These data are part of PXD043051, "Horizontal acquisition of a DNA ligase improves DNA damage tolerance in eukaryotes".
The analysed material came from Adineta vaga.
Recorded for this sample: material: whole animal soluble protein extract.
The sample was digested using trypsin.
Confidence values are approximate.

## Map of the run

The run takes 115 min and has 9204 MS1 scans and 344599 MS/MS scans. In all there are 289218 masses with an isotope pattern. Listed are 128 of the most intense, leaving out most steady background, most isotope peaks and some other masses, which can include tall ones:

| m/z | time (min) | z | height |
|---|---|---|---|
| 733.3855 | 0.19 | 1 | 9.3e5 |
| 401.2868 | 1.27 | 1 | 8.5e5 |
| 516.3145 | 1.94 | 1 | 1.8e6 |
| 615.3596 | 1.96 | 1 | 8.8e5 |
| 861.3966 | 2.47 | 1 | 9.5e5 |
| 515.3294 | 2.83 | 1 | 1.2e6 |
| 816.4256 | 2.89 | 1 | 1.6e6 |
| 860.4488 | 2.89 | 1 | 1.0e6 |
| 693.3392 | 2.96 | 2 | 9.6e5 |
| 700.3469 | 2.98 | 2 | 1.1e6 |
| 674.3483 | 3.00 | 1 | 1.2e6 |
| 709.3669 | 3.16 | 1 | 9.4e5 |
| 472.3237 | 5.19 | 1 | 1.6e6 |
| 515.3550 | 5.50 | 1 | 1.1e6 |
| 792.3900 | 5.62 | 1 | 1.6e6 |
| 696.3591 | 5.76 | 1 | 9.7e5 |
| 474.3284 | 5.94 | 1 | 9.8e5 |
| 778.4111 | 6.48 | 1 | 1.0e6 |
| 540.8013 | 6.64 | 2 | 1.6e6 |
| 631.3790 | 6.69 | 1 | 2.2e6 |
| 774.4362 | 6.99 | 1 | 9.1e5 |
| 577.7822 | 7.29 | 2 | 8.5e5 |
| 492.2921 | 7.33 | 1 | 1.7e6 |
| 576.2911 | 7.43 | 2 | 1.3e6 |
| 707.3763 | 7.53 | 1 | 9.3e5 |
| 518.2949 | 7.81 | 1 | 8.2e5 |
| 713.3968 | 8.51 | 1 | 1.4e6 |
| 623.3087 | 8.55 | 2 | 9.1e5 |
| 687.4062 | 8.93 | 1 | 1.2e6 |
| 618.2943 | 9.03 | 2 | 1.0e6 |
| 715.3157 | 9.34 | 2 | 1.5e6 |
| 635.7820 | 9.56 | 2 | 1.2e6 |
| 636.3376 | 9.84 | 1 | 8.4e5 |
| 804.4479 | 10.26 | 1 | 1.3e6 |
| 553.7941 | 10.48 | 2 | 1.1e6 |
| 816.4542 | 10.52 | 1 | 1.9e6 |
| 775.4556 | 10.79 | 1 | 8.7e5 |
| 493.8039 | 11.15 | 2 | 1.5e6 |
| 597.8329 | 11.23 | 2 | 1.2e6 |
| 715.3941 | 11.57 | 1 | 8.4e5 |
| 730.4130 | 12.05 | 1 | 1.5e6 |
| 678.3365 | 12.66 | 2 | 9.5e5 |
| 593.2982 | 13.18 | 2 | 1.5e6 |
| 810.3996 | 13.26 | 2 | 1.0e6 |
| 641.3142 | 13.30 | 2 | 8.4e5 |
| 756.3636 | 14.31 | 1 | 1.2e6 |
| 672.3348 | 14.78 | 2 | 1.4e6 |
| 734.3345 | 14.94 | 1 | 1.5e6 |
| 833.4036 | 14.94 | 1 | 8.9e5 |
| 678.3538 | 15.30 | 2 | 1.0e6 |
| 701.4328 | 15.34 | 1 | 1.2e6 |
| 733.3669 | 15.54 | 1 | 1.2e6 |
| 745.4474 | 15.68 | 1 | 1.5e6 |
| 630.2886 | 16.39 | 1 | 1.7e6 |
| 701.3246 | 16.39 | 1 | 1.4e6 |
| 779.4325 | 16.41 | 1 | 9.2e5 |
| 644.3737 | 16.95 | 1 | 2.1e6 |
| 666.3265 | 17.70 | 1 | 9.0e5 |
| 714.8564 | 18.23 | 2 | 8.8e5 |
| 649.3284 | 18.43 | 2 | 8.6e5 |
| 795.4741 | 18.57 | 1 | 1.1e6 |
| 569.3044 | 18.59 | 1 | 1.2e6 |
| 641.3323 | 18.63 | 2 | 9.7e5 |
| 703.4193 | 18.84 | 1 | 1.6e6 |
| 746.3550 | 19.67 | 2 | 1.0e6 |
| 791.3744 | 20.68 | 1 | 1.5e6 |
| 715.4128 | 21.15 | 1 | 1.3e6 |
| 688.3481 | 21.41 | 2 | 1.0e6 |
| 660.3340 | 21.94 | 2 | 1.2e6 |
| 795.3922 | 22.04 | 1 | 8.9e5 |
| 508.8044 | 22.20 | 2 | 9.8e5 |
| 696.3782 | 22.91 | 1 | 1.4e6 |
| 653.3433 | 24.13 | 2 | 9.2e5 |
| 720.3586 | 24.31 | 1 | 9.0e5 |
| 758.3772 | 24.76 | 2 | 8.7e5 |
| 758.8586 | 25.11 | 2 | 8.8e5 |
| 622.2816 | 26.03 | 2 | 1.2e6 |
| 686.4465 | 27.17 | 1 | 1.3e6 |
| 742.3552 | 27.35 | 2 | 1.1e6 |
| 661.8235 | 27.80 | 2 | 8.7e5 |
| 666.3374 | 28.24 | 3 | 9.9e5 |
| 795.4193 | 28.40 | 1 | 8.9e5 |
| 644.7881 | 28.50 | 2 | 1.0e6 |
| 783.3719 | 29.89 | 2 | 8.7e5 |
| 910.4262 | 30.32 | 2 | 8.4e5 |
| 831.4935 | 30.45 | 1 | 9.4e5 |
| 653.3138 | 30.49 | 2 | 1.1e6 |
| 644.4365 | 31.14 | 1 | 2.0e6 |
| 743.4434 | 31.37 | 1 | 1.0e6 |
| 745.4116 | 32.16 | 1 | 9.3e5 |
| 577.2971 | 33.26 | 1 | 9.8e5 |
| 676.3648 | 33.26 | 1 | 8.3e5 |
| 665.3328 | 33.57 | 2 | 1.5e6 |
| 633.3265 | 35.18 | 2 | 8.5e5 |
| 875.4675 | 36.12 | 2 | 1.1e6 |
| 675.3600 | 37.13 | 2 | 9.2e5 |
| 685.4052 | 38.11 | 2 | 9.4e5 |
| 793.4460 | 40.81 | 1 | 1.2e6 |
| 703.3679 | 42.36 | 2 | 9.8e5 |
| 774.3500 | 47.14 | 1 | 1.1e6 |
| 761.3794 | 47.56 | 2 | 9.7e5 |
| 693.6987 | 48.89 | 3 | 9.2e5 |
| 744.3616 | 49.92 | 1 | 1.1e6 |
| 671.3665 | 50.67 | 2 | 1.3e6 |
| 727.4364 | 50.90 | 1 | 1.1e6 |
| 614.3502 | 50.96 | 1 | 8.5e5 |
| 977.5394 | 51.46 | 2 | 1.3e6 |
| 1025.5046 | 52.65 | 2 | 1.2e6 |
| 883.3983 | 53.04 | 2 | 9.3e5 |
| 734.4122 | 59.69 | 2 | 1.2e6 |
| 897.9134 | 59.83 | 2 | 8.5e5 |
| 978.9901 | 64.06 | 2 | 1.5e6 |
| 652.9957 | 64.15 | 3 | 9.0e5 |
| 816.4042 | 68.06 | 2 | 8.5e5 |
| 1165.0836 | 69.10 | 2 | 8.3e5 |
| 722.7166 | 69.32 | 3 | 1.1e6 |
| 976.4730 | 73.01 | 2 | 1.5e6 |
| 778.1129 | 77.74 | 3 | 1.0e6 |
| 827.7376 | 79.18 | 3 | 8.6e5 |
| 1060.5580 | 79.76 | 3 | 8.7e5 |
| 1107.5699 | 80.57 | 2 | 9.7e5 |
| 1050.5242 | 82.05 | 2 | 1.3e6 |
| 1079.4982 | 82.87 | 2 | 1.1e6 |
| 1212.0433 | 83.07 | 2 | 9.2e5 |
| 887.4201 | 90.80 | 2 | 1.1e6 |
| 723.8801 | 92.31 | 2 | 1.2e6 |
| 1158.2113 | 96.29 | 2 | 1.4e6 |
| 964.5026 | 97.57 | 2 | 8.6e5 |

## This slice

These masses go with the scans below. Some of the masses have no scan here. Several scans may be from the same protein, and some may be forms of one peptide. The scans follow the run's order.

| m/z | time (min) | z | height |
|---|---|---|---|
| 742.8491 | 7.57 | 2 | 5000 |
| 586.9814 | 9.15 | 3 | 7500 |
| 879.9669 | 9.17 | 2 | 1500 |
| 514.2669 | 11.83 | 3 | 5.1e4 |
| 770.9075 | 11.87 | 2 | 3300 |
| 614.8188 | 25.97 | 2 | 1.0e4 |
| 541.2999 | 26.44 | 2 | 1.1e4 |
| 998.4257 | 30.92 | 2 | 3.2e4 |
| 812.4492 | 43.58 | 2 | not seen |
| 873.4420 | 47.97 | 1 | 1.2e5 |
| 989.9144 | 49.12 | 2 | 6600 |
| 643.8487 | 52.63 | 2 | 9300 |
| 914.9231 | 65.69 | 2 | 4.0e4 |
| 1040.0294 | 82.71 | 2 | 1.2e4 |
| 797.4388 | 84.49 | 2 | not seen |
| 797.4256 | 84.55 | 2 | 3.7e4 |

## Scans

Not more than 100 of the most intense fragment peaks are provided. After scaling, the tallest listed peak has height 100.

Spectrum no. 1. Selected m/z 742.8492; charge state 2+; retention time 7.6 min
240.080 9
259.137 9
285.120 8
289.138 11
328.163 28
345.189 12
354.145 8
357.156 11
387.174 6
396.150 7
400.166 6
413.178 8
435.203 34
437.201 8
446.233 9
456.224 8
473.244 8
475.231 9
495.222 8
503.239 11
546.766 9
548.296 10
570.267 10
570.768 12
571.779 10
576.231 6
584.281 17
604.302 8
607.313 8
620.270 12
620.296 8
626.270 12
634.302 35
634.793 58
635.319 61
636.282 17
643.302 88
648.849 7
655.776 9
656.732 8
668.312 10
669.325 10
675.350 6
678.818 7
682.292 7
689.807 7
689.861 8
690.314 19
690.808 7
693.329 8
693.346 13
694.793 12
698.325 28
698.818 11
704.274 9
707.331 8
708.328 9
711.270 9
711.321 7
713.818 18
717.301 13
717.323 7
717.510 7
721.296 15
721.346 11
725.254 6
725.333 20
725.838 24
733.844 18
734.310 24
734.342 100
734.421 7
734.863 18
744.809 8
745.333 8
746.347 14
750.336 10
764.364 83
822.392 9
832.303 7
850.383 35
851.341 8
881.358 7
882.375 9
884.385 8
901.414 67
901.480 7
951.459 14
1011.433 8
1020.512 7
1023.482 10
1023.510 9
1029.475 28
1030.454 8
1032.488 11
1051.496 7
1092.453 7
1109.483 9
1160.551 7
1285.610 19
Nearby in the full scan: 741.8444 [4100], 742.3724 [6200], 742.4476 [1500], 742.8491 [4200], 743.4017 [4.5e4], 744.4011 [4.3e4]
Leading candidate: AQQQQHESIMER
Conf.: high
From: IF rod domain-containing protein (EDS130_LOCUS27945, A0A814CQP2, Adineta ricciae)
Ion assignments: 734.342 is prec-NH3 2+ | 643.302 is y(10) 2+ | 764.364 is y(6) | 901.414 is y(7) | 635.319 is y(5) | 634.793 is y(10)-NH3 2+ | 850.383 is b(7) | 634.302 is y(10)-H2O 2+ | 435.203 is y(3) | 328.163 is b(3) | 698.325 is y(11)-H2O 2+ | 1029.475 is y(8) | 1285.610 is y(10) | 733.844 is prec-H2O 2+ | 584.281 is b(5) | 746.347 is y(6)-H2O | 693.346 is a(6) | 570.768 is y(9)-NH3 2+ | 721.346 is b(6) | 1032.488 is b(9)-H2O | 698.818 is y(11)-NH3 2+ | 548.296 is y(4) | 570.267 is y(9)-H2O 2+ | 822.392 is a(7) | 707.331 is y(11) 2+ | 884.385 is y(7)-NH3 | 456.224 is b(4)

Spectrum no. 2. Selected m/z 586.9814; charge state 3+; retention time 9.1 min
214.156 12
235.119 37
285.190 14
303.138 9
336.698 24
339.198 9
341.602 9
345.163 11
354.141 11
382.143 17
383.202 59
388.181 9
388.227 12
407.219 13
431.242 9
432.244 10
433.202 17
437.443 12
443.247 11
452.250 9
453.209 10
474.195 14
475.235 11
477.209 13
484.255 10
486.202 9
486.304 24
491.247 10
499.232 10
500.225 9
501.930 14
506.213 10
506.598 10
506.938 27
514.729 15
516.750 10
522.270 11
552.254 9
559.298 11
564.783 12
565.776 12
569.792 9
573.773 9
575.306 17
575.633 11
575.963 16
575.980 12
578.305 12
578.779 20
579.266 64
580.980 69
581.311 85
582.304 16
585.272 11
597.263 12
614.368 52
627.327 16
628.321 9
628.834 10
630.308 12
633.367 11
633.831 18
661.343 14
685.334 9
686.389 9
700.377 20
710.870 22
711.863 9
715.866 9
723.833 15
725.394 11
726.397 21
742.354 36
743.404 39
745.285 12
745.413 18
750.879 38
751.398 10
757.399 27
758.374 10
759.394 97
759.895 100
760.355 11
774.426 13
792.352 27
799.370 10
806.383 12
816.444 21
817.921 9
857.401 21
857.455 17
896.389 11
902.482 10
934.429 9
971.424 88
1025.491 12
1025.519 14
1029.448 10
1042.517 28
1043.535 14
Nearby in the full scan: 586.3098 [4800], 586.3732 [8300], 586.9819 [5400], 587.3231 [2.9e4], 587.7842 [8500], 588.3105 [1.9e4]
Leading candidate: QLPHQLGQNEQNKPK
Conf.: high
From: Extradiol ring-cleavage dioxygenase class III enzyme subunit B domain-containing protein (BJG266_LOCUS5302, A0A813SZ44, Adineta steineri)
Ion assignments: 759.895 is y(13) 2+ iso1 | 759.394 is y(13) 2+ | 581.311 is prec-NH3 3+ | 580.980 is prec-H2O 3+ | 614.368 is y(5) | 743.404 is y(6) | 750.879 is y(13)-NH3 2+ | 1042.517 is y(9) | 757.399 is b(7)-NH3 | 486.304 is y(4) | 710.870 is y(12) 2+ | 700.377 is b(6)-NH3 | 633.831 is y(11)-NH3 2+ | 857.455 is y(7) | 661.343 is internal-PHQLGQ | 774.426 is b(7) | 1025.491 is y(9)-NH3 | 564.783 is b(10)-NH3 2+ | 214.156 is a(2) | 578.305 is y(10) 2+ | 725.394 is y(6)-H2O | 902.482 is b(8) | 506.598 is y(13) 3+ | 758.374 is b(13) 2+ | 484.255 is y(8)-H2O 2+ | 569.792 is y(10)-NH3 2+ | 685.334 is b(12)-H2O 2+ | 339.198 is b(3) | 628.321 is b(11)-H2O 2+

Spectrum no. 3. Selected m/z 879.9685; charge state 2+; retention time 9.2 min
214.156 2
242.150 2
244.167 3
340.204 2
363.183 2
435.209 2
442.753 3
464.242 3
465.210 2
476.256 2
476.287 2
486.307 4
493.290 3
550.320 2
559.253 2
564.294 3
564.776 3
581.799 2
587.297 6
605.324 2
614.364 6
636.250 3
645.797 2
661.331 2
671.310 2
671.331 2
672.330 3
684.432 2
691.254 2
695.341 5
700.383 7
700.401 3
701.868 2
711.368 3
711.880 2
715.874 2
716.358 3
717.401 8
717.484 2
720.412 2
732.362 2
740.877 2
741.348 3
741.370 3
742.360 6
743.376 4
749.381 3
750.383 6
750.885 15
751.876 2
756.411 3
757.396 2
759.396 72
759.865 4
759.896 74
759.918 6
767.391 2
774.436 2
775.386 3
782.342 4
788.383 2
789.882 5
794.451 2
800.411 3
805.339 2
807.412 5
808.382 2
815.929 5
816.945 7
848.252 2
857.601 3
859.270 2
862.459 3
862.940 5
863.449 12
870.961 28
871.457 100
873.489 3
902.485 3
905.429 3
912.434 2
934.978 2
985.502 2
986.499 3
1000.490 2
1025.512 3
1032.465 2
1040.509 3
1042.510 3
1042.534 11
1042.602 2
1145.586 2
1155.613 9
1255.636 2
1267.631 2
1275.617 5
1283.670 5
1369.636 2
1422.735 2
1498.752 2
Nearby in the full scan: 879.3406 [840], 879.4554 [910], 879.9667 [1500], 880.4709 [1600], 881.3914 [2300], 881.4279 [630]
Same neutral mass as scan 2, at another charge and at about the same time. Shared peaks include scan 2's b(7), b(8), y(4), y(5), y(9) and y(13) 2+.
Leading candidate: QLPHQLGQNEQNKPK
Conf.: high
From: Extradiol ring-cleavage dioxygenase class III enzyme subunit B domain-containing protein (BJG266_LOCUS5302, A0A813SZ44, Adineta steineri)
Ion assignments: 871.457 is prec-NH3 2+ | 759.896 is y(13) 2+ iso1 | 759.396 is y(13) 2+ | 870.961 is prec-H2O 2+ | 750.885 is y(13)-NH3 2+ | 1042.534 is y(9) | 1155.613 is y(10) | 717.401 is b(6) | 700.383 is b(6)-NH3 | 750.383 is y(13)-H2O 2+ | 614.364 is y(5) | 587.297 is b(5)-NH3 | 815.929 is y(14) 2+ | 807.412 is y(14)-NH3 2+ | 1283.670 is y(11) | 486.307 is y(4) | 564.776 is b(10)-NH3 2+ | 1025.512 is y(9)-NH3 | 902.485 is b(8) | 564.294 is b(10)-H2O 2+ | 244.167 is y(2) | 749.381 is b(13)-H2O 2+ | 756.411 is b(7)-H2O | 986.499 is y(8) iso1 | 242.150 is b(2) | 985.502 is y(8) | 1255.636 is b(11)-H2O | 214.156 is a(2) | 1498.752 is b(13)-NH3 | 476.256 is b(4) | 1145.586 is b(10) | 757.396 is b(7)-NH3 | 1369.636 is b(12)-H2O | 701.868 is y(12)-H2O 2+ | 774.436 is b(7)

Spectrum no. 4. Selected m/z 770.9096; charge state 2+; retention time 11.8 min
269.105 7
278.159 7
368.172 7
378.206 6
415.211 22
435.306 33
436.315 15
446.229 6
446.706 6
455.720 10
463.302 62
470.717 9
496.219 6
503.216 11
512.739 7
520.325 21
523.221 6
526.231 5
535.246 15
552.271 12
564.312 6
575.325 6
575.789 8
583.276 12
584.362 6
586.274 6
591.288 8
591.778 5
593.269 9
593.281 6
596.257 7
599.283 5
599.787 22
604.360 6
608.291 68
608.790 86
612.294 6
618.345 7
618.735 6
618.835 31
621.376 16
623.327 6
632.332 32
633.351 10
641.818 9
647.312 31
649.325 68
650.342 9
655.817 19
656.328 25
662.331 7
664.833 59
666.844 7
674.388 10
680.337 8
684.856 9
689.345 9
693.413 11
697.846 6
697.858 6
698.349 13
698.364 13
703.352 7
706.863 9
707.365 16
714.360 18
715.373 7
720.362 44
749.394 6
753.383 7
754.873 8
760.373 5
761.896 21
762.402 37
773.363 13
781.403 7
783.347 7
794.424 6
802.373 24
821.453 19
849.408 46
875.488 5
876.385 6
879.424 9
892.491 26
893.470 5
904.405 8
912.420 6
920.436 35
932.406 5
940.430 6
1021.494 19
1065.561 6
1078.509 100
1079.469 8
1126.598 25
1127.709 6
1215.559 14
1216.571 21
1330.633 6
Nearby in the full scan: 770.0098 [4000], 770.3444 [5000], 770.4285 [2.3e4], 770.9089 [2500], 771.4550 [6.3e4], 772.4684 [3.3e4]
Leading candidate: LVLHGTAEAPHHMK
Conf.: high
From: P/Homo B domain-containing protein (EDS130_LOCUS12288, A0A814D267, Adineta ricciae)
Ion assignments: 1078.509 is y(10) | 608.790 is y(11) 2+ iso1 | 649.325 is y(5) | 608.291 is y(11) 2+ | 463.302 is b(4) | 664.833 is y(12) 2+ | 849.408 is y(7) | 720.362 is y(6) | 762.402 is prec-NH3 2+ | 920.436 is y(8) | 435.306 is a(4) | 632.332 is b(12) 2+ | 892.491 is b(9) | 656.328 is y(12)-NH3 2+ | 1126.598 is b(11) | 415.211 is y(3) | 761.896 is prec-H2O 2+ | 520.325 is b(5) | 1216.571 is y(11) iso1 | 1021.494 is y(9) | 821.453 is b(8) | 655.817 is y(12)-H2O 2+ | 714.360 is y(13) 2+ | 621.376 is b(6) | 535.246 is y(4)-NH3 | 1215.559 is y(11) | 552.271 is y(4) | 503.216 is internal-PHHM | 674.388 is b(7)-H2O | 269.105 is internal-HM | 278.159 is y(2) | 697.858 is b(13) 2+ | 623.327 is b(12)-H2O 2+ | 599.283 is y(11)-H2O 2+

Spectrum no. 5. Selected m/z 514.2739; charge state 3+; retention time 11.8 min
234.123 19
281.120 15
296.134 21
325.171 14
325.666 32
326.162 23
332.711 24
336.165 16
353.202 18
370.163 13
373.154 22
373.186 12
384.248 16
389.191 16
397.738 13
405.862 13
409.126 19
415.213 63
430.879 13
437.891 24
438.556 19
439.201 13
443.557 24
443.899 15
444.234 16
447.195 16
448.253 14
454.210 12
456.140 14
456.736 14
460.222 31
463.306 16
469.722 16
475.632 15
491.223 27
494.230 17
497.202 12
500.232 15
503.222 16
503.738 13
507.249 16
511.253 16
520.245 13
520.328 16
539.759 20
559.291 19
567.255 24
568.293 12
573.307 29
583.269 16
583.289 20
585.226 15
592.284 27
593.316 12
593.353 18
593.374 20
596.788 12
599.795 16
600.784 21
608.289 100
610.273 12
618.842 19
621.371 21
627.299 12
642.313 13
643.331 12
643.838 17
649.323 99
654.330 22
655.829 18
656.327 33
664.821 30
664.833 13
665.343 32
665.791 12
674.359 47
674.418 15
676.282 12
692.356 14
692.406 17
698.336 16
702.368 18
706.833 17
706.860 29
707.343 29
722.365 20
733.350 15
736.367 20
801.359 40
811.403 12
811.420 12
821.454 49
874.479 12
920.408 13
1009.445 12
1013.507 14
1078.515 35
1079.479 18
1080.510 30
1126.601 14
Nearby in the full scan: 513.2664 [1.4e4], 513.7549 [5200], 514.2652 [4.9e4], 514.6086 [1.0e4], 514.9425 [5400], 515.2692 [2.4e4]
The same neutral mass as scan 4, at another charge and at about the same time. Recurring here: scan 4's b(6), b(8), b(11), y(3), y(5), y(10), y(11) 2+ and y(12) 2+.
Leading candidate: LVLHGTAEAPHHMK
Conf.: high
From: P/Homo B domain-containing protein (EDS130_LOCUS12288, A0A814D267, Adineta ricciae)
Ion assignments: 608.289 is y(11) 2+ | 649.323 is y(5) | 415.213 is y(3) | 821.454 is b(8) | 1078.515 is y(10) | 656.327 is y(12)-NH3 2+ | 443.557 is y(12) 3+ | 296.134 is internal-HGT | 621.371 is b(6) | 539.759 is y(10) 2+ | 655.829 is y(12)-H2O 2+ | 692.406 is b(7) | 511.253 is y(9) 2+ | 520.328 is b(5) | 463.306 is b(4) | 503.222 is internal-PHHM | 325.171 is y(5) 2+ | 1126.601 is b(11) | 405.862 is y(11) 3+ | 664.833 is y(12) 2+ | 874.479 is b(9)-H2O

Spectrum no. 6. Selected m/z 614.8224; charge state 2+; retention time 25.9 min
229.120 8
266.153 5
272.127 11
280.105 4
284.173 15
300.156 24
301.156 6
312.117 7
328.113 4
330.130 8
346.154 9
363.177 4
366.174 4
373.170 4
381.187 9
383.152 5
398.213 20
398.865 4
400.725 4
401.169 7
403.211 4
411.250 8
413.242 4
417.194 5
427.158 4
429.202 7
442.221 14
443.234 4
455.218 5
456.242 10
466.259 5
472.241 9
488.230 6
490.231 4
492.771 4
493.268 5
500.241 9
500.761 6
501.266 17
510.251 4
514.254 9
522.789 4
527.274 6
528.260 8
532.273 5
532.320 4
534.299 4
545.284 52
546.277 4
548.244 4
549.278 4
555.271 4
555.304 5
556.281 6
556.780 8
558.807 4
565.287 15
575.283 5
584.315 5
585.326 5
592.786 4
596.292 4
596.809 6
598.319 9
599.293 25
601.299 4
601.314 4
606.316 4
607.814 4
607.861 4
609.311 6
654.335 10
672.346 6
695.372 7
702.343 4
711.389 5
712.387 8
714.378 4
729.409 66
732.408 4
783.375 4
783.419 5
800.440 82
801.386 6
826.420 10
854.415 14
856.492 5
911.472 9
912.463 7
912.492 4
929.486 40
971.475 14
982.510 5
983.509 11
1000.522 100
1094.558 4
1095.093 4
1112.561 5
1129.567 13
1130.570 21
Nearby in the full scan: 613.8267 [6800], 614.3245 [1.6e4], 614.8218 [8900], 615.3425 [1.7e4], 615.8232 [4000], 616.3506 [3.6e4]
Leading candidate: VEAEAIAFNHK
Conf.: high
From: P/Homo B domain-containing protein (EDS130_LOCUS12288, A0A814D267, Adineta ricciae)
Ion assignments: 1000.522 is y(9) | 800.440 is y(7) | 729.409 is y(6) | 545.284 is y(4) | 929.486 is y(8) | 599.293 is y(5)-NH3 | 300.156 is b(3) | 398.213 is y(3) | 284.173 is y(2) | 565.287 is y(10) 2+ | 1129.567 is y(10) | 983.509 is y(9)-NH3 | 456.242 is y(8)-H2O 2+ | 381.187 is y(3)-NH3 | 911.472 is y(8)-H2O | 500.241 is b(5) | 472.241 is a(5) | 556.780 is y(10)-NH3 2+ | 330.130 is internal-EAE | 528.260 is y(4)-NH3 | 712.387 is y(6)-NH3 | 229.120 is b(2) | 429.202 is b(4) | 401.169 is internal-EAEA | 912.463 is y(8)-NH3 | 527.274 is y(4)-H2O | 500.761 is y(9) 2+ | 556.281 is y(10)-H2O 2+ | 982.510 is y(9)-H2O | 783.419 is y(7)-NH3 | 606.316 is prec-NH3 2+ | 400.725 is y(7) 2+

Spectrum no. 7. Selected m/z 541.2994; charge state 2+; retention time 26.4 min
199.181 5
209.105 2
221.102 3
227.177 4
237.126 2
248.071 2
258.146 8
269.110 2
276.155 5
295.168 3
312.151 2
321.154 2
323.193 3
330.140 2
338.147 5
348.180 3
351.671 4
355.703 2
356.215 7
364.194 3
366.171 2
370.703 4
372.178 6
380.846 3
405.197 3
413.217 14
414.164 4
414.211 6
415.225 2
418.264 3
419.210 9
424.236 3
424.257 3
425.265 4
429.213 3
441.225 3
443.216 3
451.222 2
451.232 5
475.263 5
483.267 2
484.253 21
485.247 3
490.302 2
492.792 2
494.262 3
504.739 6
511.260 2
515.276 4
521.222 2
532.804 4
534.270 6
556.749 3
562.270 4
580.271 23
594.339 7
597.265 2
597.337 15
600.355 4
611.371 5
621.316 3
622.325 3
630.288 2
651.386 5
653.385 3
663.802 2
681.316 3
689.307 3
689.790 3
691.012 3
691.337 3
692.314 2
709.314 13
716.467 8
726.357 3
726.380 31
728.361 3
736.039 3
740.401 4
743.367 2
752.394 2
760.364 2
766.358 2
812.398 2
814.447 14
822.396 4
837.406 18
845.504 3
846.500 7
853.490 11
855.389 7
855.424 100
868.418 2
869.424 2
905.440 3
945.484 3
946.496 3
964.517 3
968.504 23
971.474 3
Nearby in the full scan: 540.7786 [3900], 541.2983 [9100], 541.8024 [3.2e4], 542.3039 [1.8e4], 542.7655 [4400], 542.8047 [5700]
Leading candidate: LIEELAHEK
Conf.: high
From: IF rod domain-containing protein (EDS130_LOCUS27945, A0A814CQP2, Adineta ricciae)
Ion assignments: 855.424 is y(7) | 726.380 is y(6) | 968.504 is y(8) | 484.253 is y(4) | 837.406 is y(7)-H2O | 597.337 is y(5) | 413.217 is y(3) | 419.210 is y(7)-H2O 2+ | 258.146 is y(2)-H2O | 356.215 is b(3) | 372.178 is internal-IEE | 451.232 is internal-ELAH | 276.155 is y(2) | 338.147 is internal-AHE | 199.181 is a(2) | 227.177 is b(2) | 443.216 is internal-EELA | 209.105 is internal-AH

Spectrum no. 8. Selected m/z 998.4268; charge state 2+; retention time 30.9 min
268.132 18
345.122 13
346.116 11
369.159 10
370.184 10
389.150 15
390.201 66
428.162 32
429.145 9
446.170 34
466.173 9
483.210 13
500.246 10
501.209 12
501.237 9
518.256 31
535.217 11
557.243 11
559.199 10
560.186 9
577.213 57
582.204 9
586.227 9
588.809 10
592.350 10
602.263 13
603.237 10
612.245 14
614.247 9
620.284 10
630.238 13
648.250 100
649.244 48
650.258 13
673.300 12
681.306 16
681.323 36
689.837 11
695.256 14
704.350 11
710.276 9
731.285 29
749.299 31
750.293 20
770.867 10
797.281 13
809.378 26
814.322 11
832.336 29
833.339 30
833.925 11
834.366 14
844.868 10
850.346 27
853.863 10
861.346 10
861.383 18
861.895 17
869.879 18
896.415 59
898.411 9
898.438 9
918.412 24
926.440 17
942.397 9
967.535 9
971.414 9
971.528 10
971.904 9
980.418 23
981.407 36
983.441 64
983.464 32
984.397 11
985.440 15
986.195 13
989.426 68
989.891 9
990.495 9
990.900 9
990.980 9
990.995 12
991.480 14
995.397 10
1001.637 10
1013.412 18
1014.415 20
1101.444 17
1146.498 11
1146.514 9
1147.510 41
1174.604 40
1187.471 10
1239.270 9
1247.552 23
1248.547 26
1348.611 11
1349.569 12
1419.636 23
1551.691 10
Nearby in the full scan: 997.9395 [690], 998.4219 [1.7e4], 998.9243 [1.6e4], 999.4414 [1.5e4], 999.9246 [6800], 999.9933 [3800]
Leading candidate: C[Carbamidomethyl]PSTMATTYSSGAYQDQK
Conf.: high
From: P/Homo B domain-containing protein (EDS130_LOCUS12288, A0A814D267, Adineta ricciae)
Ion assignments: 648.250 is b(6) | 989.426 is prec-H2O 2+ | 390.201 is y(3) | 983.441 is y(9) | 896.415 is y(8) | 577.213 is b(5) | 681.323 is y(5) | 446.170 is b(4) | 428.162 is b(4)-H2O | 518.256 is y(4) | 749.299 is b(7) | 833.339 is b(8)-H2O iso1 | 832.336 is b(8)-H2O | 731.285 is b(7)-H2O | 850.346 is b(8) | 1248.547 is y(11) iso1 | 809.378 is y(7) | 918.412 is y(17) 2+ | 1419.636 is y(13) | 1247.552 is y(11) | 1014.415 is b(9) iso1 | 869.879 is y(16) 2+ | 1013.412 is b(9) | 861.383 is y(16)-NH3 2+ | 345.122 is b(3) | 630.238 is b(6)-H2O | 1348.611 is y(12) | 535.217 is internal-YQDQ | 995.397 is b(9)-H2O | 559.199 is b(5)-H2O | 500.246 is y(4)-H2O | 1187.471 is b(11) | 501.237 is y(4)-NH3 | 1146.514 is y(10)

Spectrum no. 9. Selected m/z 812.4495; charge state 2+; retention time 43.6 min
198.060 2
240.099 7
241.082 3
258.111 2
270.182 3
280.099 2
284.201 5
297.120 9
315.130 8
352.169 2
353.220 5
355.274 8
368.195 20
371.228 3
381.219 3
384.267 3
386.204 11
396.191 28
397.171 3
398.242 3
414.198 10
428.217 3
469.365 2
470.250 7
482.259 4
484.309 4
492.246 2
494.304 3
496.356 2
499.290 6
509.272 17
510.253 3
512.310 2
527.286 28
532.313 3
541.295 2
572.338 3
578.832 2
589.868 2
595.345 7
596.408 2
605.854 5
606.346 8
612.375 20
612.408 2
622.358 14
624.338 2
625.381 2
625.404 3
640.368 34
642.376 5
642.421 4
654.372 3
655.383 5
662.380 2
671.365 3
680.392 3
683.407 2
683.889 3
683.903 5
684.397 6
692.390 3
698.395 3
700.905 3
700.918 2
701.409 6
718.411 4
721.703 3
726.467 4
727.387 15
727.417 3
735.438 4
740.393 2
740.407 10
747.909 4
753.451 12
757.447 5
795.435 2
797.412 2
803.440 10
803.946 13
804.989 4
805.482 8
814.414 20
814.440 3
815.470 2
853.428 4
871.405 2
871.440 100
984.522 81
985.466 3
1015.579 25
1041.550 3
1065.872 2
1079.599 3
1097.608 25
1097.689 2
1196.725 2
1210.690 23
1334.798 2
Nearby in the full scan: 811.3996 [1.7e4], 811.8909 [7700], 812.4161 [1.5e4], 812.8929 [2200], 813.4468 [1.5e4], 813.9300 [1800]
Leading candidate: EQGVLIIGSGSITHGR
Conf.: high
From: Extradiol ring-cleavage dioxygenase class III enzyme subunit B domain-containing protein (BJG266_LOCUS5302, A0A813SZ44, Adineta steineri)
Ion assignments: 871.440 is y(9) | 984.522 is y(10) | 640.368 is b(6) | 396.191 is b(4)-H2O | 527.286 is b(5) | 1097.608 is y(11) | 1210.690 is y(12) | 814.414 is y(8) | 612.375 is a(6) | 509.272 is b(5)-H2O | 727.387 is y(7) | 622.358 is b(6)-H2O | 803.946 is prec-H2O 2+ iso1 | 753.451 is b(7) | 386.204 is a(4) | 414.198 is b(4) | 803.440 is prec-H2O 2+ | 297.120 is b(3)-H2O | 315.130 is b(3) | 470.250 is y(4) | 240.099 is b(2)-H2O | 499.290 is a(5) | 655.383 is y(13) 2+ | 605.854 is y(12) 2+ | 735.438 is b(7)-H2O | 853.428 is y(9)-H2O | 510.253 is b(5)-NH3 | 683.889 is y(14) 2+ | 371.228 is internal-IIGS | 1041.550 is b(11) | 270.182 is internal-GVL | 241.082 is b(2)-NH3 | 398.242 is internal-QGVL | 1079.599 is y(11)-H2O | 397.171 is b(4)-NH3 | 352.169 is y(3)-NH3 | 258.111 is b(2)

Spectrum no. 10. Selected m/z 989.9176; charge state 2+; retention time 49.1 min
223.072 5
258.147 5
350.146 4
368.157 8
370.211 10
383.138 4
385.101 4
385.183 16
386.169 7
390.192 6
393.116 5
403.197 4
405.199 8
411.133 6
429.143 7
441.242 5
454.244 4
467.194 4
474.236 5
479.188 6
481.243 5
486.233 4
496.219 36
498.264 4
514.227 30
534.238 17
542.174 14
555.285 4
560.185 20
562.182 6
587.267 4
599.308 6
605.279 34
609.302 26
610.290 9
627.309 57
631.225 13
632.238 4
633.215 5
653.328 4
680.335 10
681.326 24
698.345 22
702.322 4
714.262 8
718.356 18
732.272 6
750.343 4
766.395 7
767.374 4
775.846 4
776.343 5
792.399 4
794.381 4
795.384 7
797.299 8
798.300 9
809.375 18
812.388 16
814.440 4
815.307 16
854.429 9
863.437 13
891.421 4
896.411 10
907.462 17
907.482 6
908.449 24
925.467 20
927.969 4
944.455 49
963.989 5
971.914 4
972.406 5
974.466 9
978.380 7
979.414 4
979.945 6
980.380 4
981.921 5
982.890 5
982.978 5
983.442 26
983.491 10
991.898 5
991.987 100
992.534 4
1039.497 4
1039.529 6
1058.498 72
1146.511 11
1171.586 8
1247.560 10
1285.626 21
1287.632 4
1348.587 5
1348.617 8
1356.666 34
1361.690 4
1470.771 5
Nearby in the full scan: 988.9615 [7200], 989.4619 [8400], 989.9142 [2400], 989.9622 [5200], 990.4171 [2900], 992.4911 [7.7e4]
Against scan 8, this peptide measures about 17.02 Da lighter. Recurring here: that scan's y(3), y(5), y(7), y(8), y(9), y(10), y(11) and y(12). Moved by the same mass: that scan's b(4) to 429.143, b(5) to 560.185, b(6) to 631.225, b(7) to 732.272.
Leading candidate: C[Pyro-carbamidomethyl]PSTMATTYSSGAYQDQK
Conf.: medium
From: P/Homo B domain-containing protein (EDS130_LOCUS12288, A0A814D267, Adineta ricciae), if the peptide is right
Ion assignments: 983.442 is y(9) | 681.326 is y(5) | 560.185 is b(5) | 809.375 is y(7) | 815.307 is b(8)-H2O | 542.174 is b(5)-H2O | 631.225 is b(6) | 1146.511 is y(10) | 1247.560 is y(11) | 896.411 is y(8) | 714.262 is b(7)-H2O | 429.143 is b(4) | 978.380 is b(9)-H2O | 411.133 is b(4)-H2O | 732.272 is b(7) | 390.192 is y(3) | 1348.587 is y(12) | 776.343 is y(14) 2+ iso1 | 258.147 is y(2)-NH3 | 775.846 is y(14) 2+

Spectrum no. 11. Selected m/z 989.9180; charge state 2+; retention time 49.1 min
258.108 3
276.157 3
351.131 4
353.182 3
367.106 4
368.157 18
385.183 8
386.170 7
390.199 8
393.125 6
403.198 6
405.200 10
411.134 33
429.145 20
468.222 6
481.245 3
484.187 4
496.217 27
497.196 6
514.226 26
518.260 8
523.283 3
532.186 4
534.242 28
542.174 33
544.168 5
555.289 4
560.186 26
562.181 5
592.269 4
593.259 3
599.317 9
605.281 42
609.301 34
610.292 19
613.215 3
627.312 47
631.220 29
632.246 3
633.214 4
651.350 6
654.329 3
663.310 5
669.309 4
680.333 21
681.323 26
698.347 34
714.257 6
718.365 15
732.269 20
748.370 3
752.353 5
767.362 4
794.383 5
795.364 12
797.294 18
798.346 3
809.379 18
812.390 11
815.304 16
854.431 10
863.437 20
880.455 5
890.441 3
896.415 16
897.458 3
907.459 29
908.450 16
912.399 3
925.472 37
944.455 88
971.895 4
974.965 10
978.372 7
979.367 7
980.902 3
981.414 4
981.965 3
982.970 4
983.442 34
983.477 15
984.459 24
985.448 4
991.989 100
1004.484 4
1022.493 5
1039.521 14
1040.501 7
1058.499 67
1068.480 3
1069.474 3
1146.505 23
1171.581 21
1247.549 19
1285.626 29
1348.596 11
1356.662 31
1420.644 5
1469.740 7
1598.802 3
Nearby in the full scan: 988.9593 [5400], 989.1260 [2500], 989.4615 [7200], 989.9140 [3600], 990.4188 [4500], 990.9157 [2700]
Against scan 8, this peptide measures about 17.02 Da lighter. Shared peaks include scan 8's y(4), y(5), y(7), y(8), y(9), y(10), y(11) and y(12). Shifted by that mass: that scan's b(4) to 429.145, b(5) to 560.186, b(6) to 631.220, b(7) to 732.269.
Leading candidate: C[Pyro-carbamidomethyl]PSTMATTYSSGAYQDQK
Conf.: medium
From: P/Homo B domain-containing protein (EDS130_LOCUS12288, A0A814D267, Adineta ricciae), if the peptide is right
Ion assignments: 983.442 is y(9) | 411.134 is b(4)-H2O | 542.174 is b(5)-H2O | 631.220 is b(6) | 681.323 is y(5) | 560.186 is b(5) | 1146.505 is y(10) | 732.269 is b(7) | 429.145 is b(4) | 1247.549 is y(11) | 809.379 is y(7) | 896.415 is y(8) | 815.304 is b(8)-H2O | 1348.596 is y(12) | 518.260 is y(4) | 390.199 is y(3) | 979.367 is b(9)-H2O iso1 | 978.372 is b(9)-H2O | 714.257 is b(7)-H2O | 663.310 is y(5)-H2O | 752.353 is y(6) | 981.414 is prec-NH3 2+ | 532.186 is a(5) | 613.215 is b(6)-H2O | 980.902 is prec-H2O 2+

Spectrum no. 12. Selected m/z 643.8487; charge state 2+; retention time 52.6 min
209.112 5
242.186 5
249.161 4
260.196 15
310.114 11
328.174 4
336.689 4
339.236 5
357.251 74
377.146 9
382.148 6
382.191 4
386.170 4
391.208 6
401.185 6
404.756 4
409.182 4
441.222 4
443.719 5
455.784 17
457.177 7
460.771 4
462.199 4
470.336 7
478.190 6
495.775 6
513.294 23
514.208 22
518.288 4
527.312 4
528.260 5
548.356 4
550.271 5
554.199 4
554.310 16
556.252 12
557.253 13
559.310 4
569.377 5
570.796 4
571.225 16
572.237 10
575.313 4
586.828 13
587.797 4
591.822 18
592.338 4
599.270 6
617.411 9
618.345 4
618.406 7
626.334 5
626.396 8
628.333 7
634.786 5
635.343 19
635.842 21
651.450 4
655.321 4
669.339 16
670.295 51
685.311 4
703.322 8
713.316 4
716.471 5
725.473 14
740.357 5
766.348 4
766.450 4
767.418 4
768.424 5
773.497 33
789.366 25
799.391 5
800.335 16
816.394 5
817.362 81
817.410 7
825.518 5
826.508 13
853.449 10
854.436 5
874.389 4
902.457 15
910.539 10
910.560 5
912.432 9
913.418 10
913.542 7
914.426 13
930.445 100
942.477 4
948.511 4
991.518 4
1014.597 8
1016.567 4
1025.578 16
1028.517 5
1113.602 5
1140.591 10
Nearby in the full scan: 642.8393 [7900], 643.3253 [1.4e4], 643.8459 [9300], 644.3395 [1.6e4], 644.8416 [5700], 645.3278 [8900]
Leading candidate: NFDHGVFIPLK
Conf.: high
From: Extradiol ring-cleavage dioxygenase class III enzyme subunit B domain-containing protein (BJG266_LOCUS5302, A0A813SZ44, Adineta steineri)
Ion assignments: 930.445 is b(8) | 817.362 is b(7) | 357.251 is y(3) | 670.295 is b(6) | 773.497 is y(7) | 789.366 is a(7) | 513.294 is y(9) 2+ | 514.208 is b(4) | 635.842 is prec-NH3 2+ iso1 | 635.343 is prec-NH3 2+ | 455.784 is y(8) 2+ | 1025.578 is y(9) | 571.225 is b(5) | 800.335 is b(7)-NH3 | 902.457 is a(8) | 260.196 is y(2) | 586.828 is y(10) 2+ | 310.114 is internal-DHG | 913.418 is b(8)-NH3 | 1140.591 is b(10) | 912.432 is b(8)-H2O | 617.411 is y(5) | 377.146 is b(3) | 470.336 is y(4) | 716.471 is y(6) | 242.186 is y(2)-H2O | 910.560 is y(8) | 554.199 is b(5)-NH3 | 409.182 is b(7) 2+ | 570.796 is b(10) 2+

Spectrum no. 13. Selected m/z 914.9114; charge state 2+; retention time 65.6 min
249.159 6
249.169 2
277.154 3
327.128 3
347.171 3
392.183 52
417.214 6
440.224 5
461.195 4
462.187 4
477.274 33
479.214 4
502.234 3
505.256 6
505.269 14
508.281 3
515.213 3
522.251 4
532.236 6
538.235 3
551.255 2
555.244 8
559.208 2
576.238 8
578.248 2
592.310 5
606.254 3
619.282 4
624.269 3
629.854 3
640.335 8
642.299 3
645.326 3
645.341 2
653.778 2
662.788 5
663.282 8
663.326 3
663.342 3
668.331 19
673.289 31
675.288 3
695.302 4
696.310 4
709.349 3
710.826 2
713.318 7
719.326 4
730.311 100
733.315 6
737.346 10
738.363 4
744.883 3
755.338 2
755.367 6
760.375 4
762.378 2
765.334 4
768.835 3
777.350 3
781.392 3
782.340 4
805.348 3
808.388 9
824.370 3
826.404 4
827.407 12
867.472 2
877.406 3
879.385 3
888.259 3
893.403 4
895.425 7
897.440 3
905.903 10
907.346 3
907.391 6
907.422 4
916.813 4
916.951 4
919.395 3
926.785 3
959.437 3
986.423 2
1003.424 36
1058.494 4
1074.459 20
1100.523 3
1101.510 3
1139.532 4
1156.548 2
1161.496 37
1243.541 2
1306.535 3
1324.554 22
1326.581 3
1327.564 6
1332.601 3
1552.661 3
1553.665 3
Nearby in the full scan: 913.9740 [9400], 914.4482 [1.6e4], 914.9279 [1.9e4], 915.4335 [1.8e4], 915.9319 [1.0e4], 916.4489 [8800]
Leading candidate: YIDIYSASWGPNDDGR
Conf.: high
From: P/Homo B domain-containing protein (EDS130_LOCUS12288, A0A814D267, Adineta ricciae)
Ion assignments: 730.311 is y(7) | 392.183 is b(3) | 1161.496 is y(11) | 1003.424 is y(9) | 477.274 is a(4) | 673.289 is y(6) | 1324.554 is y(12) | 1074.459 is y(10) | 668.331 is b(5) | 505.269 is b(4) | 737.346 is b(6)-H2O | 905.903 is prec-H2O 2+ | 808.388 is b(7)-H2O | 576.238 is y(5) | 640.335 is a(5) | 895.425 is b(8)-H2O | 249.159 is a(2) | 755.367 is b(6) | 662.788 is y(12) 2+ | 719.326 is y(13) 2+ | 462.187 is y(4) | 479.214 is internal-DIYS | 826.404 is b(7) | 347.171 is y(3) | 327.128 is internal-PND | 1553.665 is y(14) iso1 | 1306.535 is y(12)-H2O | 277.154 is b(2) | 824.370 is y(15)-H2O 2+ | 1552.661 is y(14) | 1156.548 is b(10) | 653.778 is y(12)-H2O 2+ | 559.208 is y(5)-NH3

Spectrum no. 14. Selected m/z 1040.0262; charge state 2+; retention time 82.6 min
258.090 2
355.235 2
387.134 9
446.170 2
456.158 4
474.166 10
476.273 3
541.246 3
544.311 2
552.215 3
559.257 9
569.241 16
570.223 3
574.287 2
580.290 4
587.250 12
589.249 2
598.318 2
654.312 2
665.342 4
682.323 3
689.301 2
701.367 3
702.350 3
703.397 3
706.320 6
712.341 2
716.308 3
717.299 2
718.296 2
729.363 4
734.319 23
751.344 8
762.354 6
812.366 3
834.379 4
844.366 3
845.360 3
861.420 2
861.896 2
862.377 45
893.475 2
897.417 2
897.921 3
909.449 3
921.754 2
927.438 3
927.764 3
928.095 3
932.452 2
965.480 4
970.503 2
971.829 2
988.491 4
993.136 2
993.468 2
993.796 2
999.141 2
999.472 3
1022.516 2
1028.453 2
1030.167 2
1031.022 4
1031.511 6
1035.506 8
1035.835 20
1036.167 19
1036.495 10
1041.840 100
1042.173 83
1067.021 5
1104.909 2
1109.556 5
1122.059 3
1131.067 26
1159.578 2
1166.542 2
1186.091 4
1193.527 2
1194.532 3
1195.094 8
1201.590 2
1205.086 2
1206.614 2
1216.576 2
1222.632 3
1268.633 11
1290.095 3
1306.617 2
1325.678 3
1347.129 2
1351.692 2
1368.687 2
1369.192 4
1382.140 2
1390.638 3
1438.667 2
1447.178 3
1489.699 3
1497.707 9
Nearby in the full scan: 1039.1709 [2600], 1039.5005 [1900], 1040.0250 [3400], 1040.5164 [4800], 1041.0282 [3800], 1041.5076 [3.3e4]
Leading candidate: QIIDQMQIDYQNLLDTK
Conf.: fairly high
From: IF rod domain-containing protein (EDS130_LOCUS27945, A0A814CQP2, Adineta ricciae)
Ion assignments: 1031.511 is prec-NH3 2+ | 1109.556 is y(9) | 729.363 is b(6) | 1031.022 is prec-H2O 2+ | 703.397 is y(6) | 476.273 is y(4) | 701.367 is a(6) | 1222.632 is y(10) | 598.318 is b(5) | 712.341 is b(6)-NH3 | 970.503 is b(8) | 355.235 is b(3)

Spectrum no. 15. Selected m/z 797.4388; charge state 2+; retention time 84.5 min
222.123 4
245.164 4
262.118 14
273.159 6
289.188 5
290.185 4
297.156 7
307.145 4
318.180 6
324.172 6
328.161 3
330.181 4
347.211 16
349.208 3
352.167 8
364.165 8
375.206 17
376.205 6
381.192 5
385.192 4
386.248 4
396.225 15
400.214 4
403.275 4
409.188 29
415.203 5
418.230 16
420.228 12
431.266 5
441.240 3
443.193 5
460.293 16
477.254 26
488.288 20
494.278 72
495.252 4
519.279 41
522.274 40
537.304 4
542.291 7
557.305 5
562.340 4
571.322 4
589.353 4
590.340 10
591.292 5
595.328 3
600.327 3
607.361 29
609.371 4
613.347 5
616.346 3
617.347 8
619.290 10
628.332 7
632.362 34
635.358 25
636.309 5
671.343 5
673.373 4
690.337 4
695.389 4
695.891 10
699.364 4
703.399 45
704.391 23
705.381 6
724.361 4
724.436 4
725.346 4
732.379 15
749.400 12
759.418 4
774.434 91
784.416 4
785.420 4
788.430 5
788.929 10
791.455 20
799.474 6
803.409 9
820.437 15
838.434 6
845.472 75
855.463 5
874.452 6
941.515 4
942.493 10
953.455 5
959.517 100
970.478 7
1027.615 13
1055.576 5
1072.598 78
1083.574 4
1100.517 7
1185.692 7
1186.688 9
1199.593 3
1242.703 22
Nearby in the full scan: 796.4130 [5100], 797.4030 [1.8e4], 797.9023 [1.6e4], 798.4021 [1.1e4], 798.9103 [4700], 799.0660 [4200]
Leading candidate: FGFGLLNAAALTEAAK
Conf.: high
From: P/Homo B domain-containing protein (EDS130_LOCUS12288, A0A814D267, Adineta ricciae)
Ion assignments: 959.517 is y(10) | 774.434 is y(8) | 1072.598 is y(11) | 845.472 is y(9) | 494.278 is a(5) | 703.399 is y(7) | 519.279 is y(5) | 522.274 is b(5) | 632.362 is y(6) | 607.361 is a(6) | 409.188 is b(4) | 635.358 is b(6) | 1242.703 is y(13) | 375.206 is internal-GFGL | 418.230 is y(4) | 820.437 is b(8) | 732.379 is b(7)-NH3 | 262.118 is internal-GFG | 749.400 is b(7) | 788.929 is prec-NH3 2+ | 942.493 is y(10)-NH3 | 1186.688 is y(12) iso1 | 803.409 is b(8)-NH3 | 352.167 is b(3) | 617.347 is b(6)-H2O | 1185.692 is y(12) | 318.180 is internal-FGL | 324.172 is a(3) | 874.452 is b(9)-NH3 | 381.192 is a(4) | 431.266 is internal-FGLL | 289.188 is y(3) | 613.347 is y(13)-NH3 2+ | 788.430 is prec-H2O 2+ | 1055.576 is y(11)-NH3 | 695.389 is y(14) 2+ | 941.515 is y(10)-H2O | 328.161 is internal-NAAA

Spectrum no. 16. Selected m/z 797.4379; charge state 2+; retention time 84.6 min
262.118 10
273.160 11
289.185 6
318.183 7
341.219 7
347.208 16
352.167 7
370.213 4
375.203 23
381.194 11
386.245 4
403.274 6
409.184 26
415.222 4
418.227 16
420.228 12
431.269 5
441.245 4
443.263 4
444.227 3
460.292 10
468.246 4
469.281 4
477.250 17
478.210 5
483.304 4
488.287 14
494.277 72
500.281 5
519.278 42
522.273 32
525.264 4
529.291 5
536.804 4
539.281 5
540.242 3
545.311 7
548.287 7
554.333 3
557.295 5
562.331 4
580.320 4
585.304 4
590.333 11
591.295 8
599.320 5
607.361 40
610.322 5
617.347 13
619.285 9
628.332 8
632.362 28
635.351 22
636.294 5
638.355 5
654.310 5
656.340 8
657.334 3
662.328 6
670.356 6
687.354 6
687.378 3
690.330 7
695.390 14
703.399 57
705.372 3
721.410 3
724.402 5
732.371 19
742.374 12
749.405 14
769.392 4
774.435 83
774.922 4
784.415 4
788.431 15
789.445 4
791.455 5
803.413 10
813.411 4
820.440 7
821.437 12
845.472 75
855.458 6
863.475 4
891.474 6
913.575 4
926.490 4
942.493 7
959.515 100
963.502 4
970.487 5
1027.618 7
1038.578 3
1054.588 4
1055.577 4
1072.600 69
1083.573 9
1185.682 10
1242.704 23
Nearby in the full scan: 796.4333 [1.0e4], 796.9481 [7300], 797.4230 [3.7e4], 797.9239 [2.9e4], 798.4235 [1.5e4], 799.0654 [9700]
The same precursor as scan 15 and at about the same time. Shared peaks include that scan's y(7), y(8), y(9), y(10), y(11), y(12), y(13) and y(14) 2+.
Leading candidate: FGFGLLNAAALTEAAK
Conf.: high
From: P/Homo B domain-containing protein (EDS130_LOCUS12288, A0A814D267, Adineta ricciae)
Ion assignments: 959.515 is y(10) | 774.435 is y(8) | 845.472 is y(9) | 494.277 is a(5) | 1072.600 is y(11) | 703.399 is y(7) | 519.278 is y(5) | 607.361 is a(6) | 522.273 is b(5) | 632.362 is y(6) | 409.184 is b(4) | 375.203 is internal-GFGL | 1242.704 is y(13) | 635.351 is b(6) | 732.371 is b(7)-NH3 | 418.227 is y(4) | 788.431 is prec-H2O 2+ | 749.405 is b(7) | 695.390 is y(14) 2+ | 617.347 is b(6)-H2O | 381.194 is a(4) | 1185.682 is y(12) | 262.118 is internal-GFG | 803.413 is b(8)-NH3 | 352.167 is b(3) | 820.440 is b(8) | 318.183 is internal-FGL | 942.493 is y(10)-NH3 | 341.219 is internal-LLN | 289.185 is y(3) | 891.474 is b(9) | 863.475 is a(9) | 1055.577 is y(11)-NH3 | 415.222 is internal-ALTE | 536.804 is y(11) 2+ | 1054.588 is y(11)-H2O

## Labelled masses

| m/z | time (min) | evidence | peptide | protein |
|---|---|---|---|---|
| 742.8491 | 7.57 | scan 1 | AQQQQHESIMER | IF rod domain-containing protein (A0A814CQP2) |
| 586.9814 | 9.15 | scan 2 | QLPHQLGQNEQNKPK | Extradiol ring-cleavage dioxygenase class III enzyme subunit B domain-containing protein (A0A813SZ44) |
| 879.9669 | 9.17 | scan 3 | QLPHQLGQNEQNKPK | Extradiol ring-cleavage dioxygenase class III enzyme subunit B domain-containing protein (A0A813SZ44) |
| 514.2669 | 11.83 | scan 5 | LVLHGTAEAPHHMK | P/Homo B domain-containing protein (A0A814D267) |
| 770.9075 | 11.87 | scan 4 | LVLHGTAEAPHHMK | P/Homo B domain-containing protein (A0A814D267) |
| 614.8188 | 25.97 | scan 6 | VEAEAIAFNHK | P/Homo B domain-containing protein (A0A814D267) |
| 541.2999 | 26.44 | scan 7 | LIEELAHEK | IF rod domain-containing protein (A0A814CQP2) |
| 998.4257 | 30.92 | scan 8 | C[Carbamidomethyl]PSTMATTYSSGAYQDQK | P/Homo B domain-containing protein (A0A814D267) |
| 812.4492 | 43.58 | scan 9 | EQGVLIIGSGSITHGR | Extradiol ring-cleavage dioxygenase class III enzyme subunit B domain-containing protein (A0A813SZ44) |
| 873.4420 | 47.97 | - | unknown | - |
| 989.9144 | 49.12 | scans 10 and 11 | C[Pyro-carbamidomethyl]PSTMATTYSSGAYQDQK (uncertain) | P/Homo B domain-containing protein (A0A814D267), if the peptide is right |
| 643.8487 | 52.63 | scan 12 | NFDHGVFIPLK | Extradiol ring-cleavage dioxygenase class III enzyme subunit B domain-containing protein (A0A813SZ44) |
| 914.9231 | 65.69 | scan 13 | YIDIYSASWGPNDDGR | P/Homo B domain-containing protein (A0A814D267) |
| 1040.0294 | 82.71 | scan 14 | QIIDQMQIDYQNLLDTK | IF rod domain-containing protein (A0A814CQP2) |
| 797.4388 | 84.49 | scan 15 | FGFGLLNAAALTEAAK | P/Homo B domain-containing protein (A0A814D267) |
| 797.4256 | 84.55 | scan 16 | FGFGLLNAAALTEAAK | P/Homo B domain-containing protein (A0A814D267) |

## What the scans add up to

- Scans 1, 7 and 14: 3 peptides of IF rod domain-containing protein (EDS130_LOCUS27945, A0A814CQP2, Adineta ricciae). These scans cover residues 141-149, 379-390 and 399-415 of its 496 residues.
- Scans 2, 3, 9 and 12: 3 peptides of Extradiol ring-cleavage dioxygenase class III enzyme subunit B domain-containing protein (BJG266_LOCUS5302, A0A813SZ44, Adineta steineri). These scans cover residues 44-58, 130-140 and 176-191 of its 271 residues.
- Scans 4, 5, 6, 8, 13, 15 and 16: 5 peptides of P/Homo B domain-containing protein (EDS130_LOCUS12288, A0A814D267, Adineta ricciae). These scans cover residues 262-288, 360-377, 452-467 and 600-613 of its 693 residues. Scans 10 and 11 may belong here too.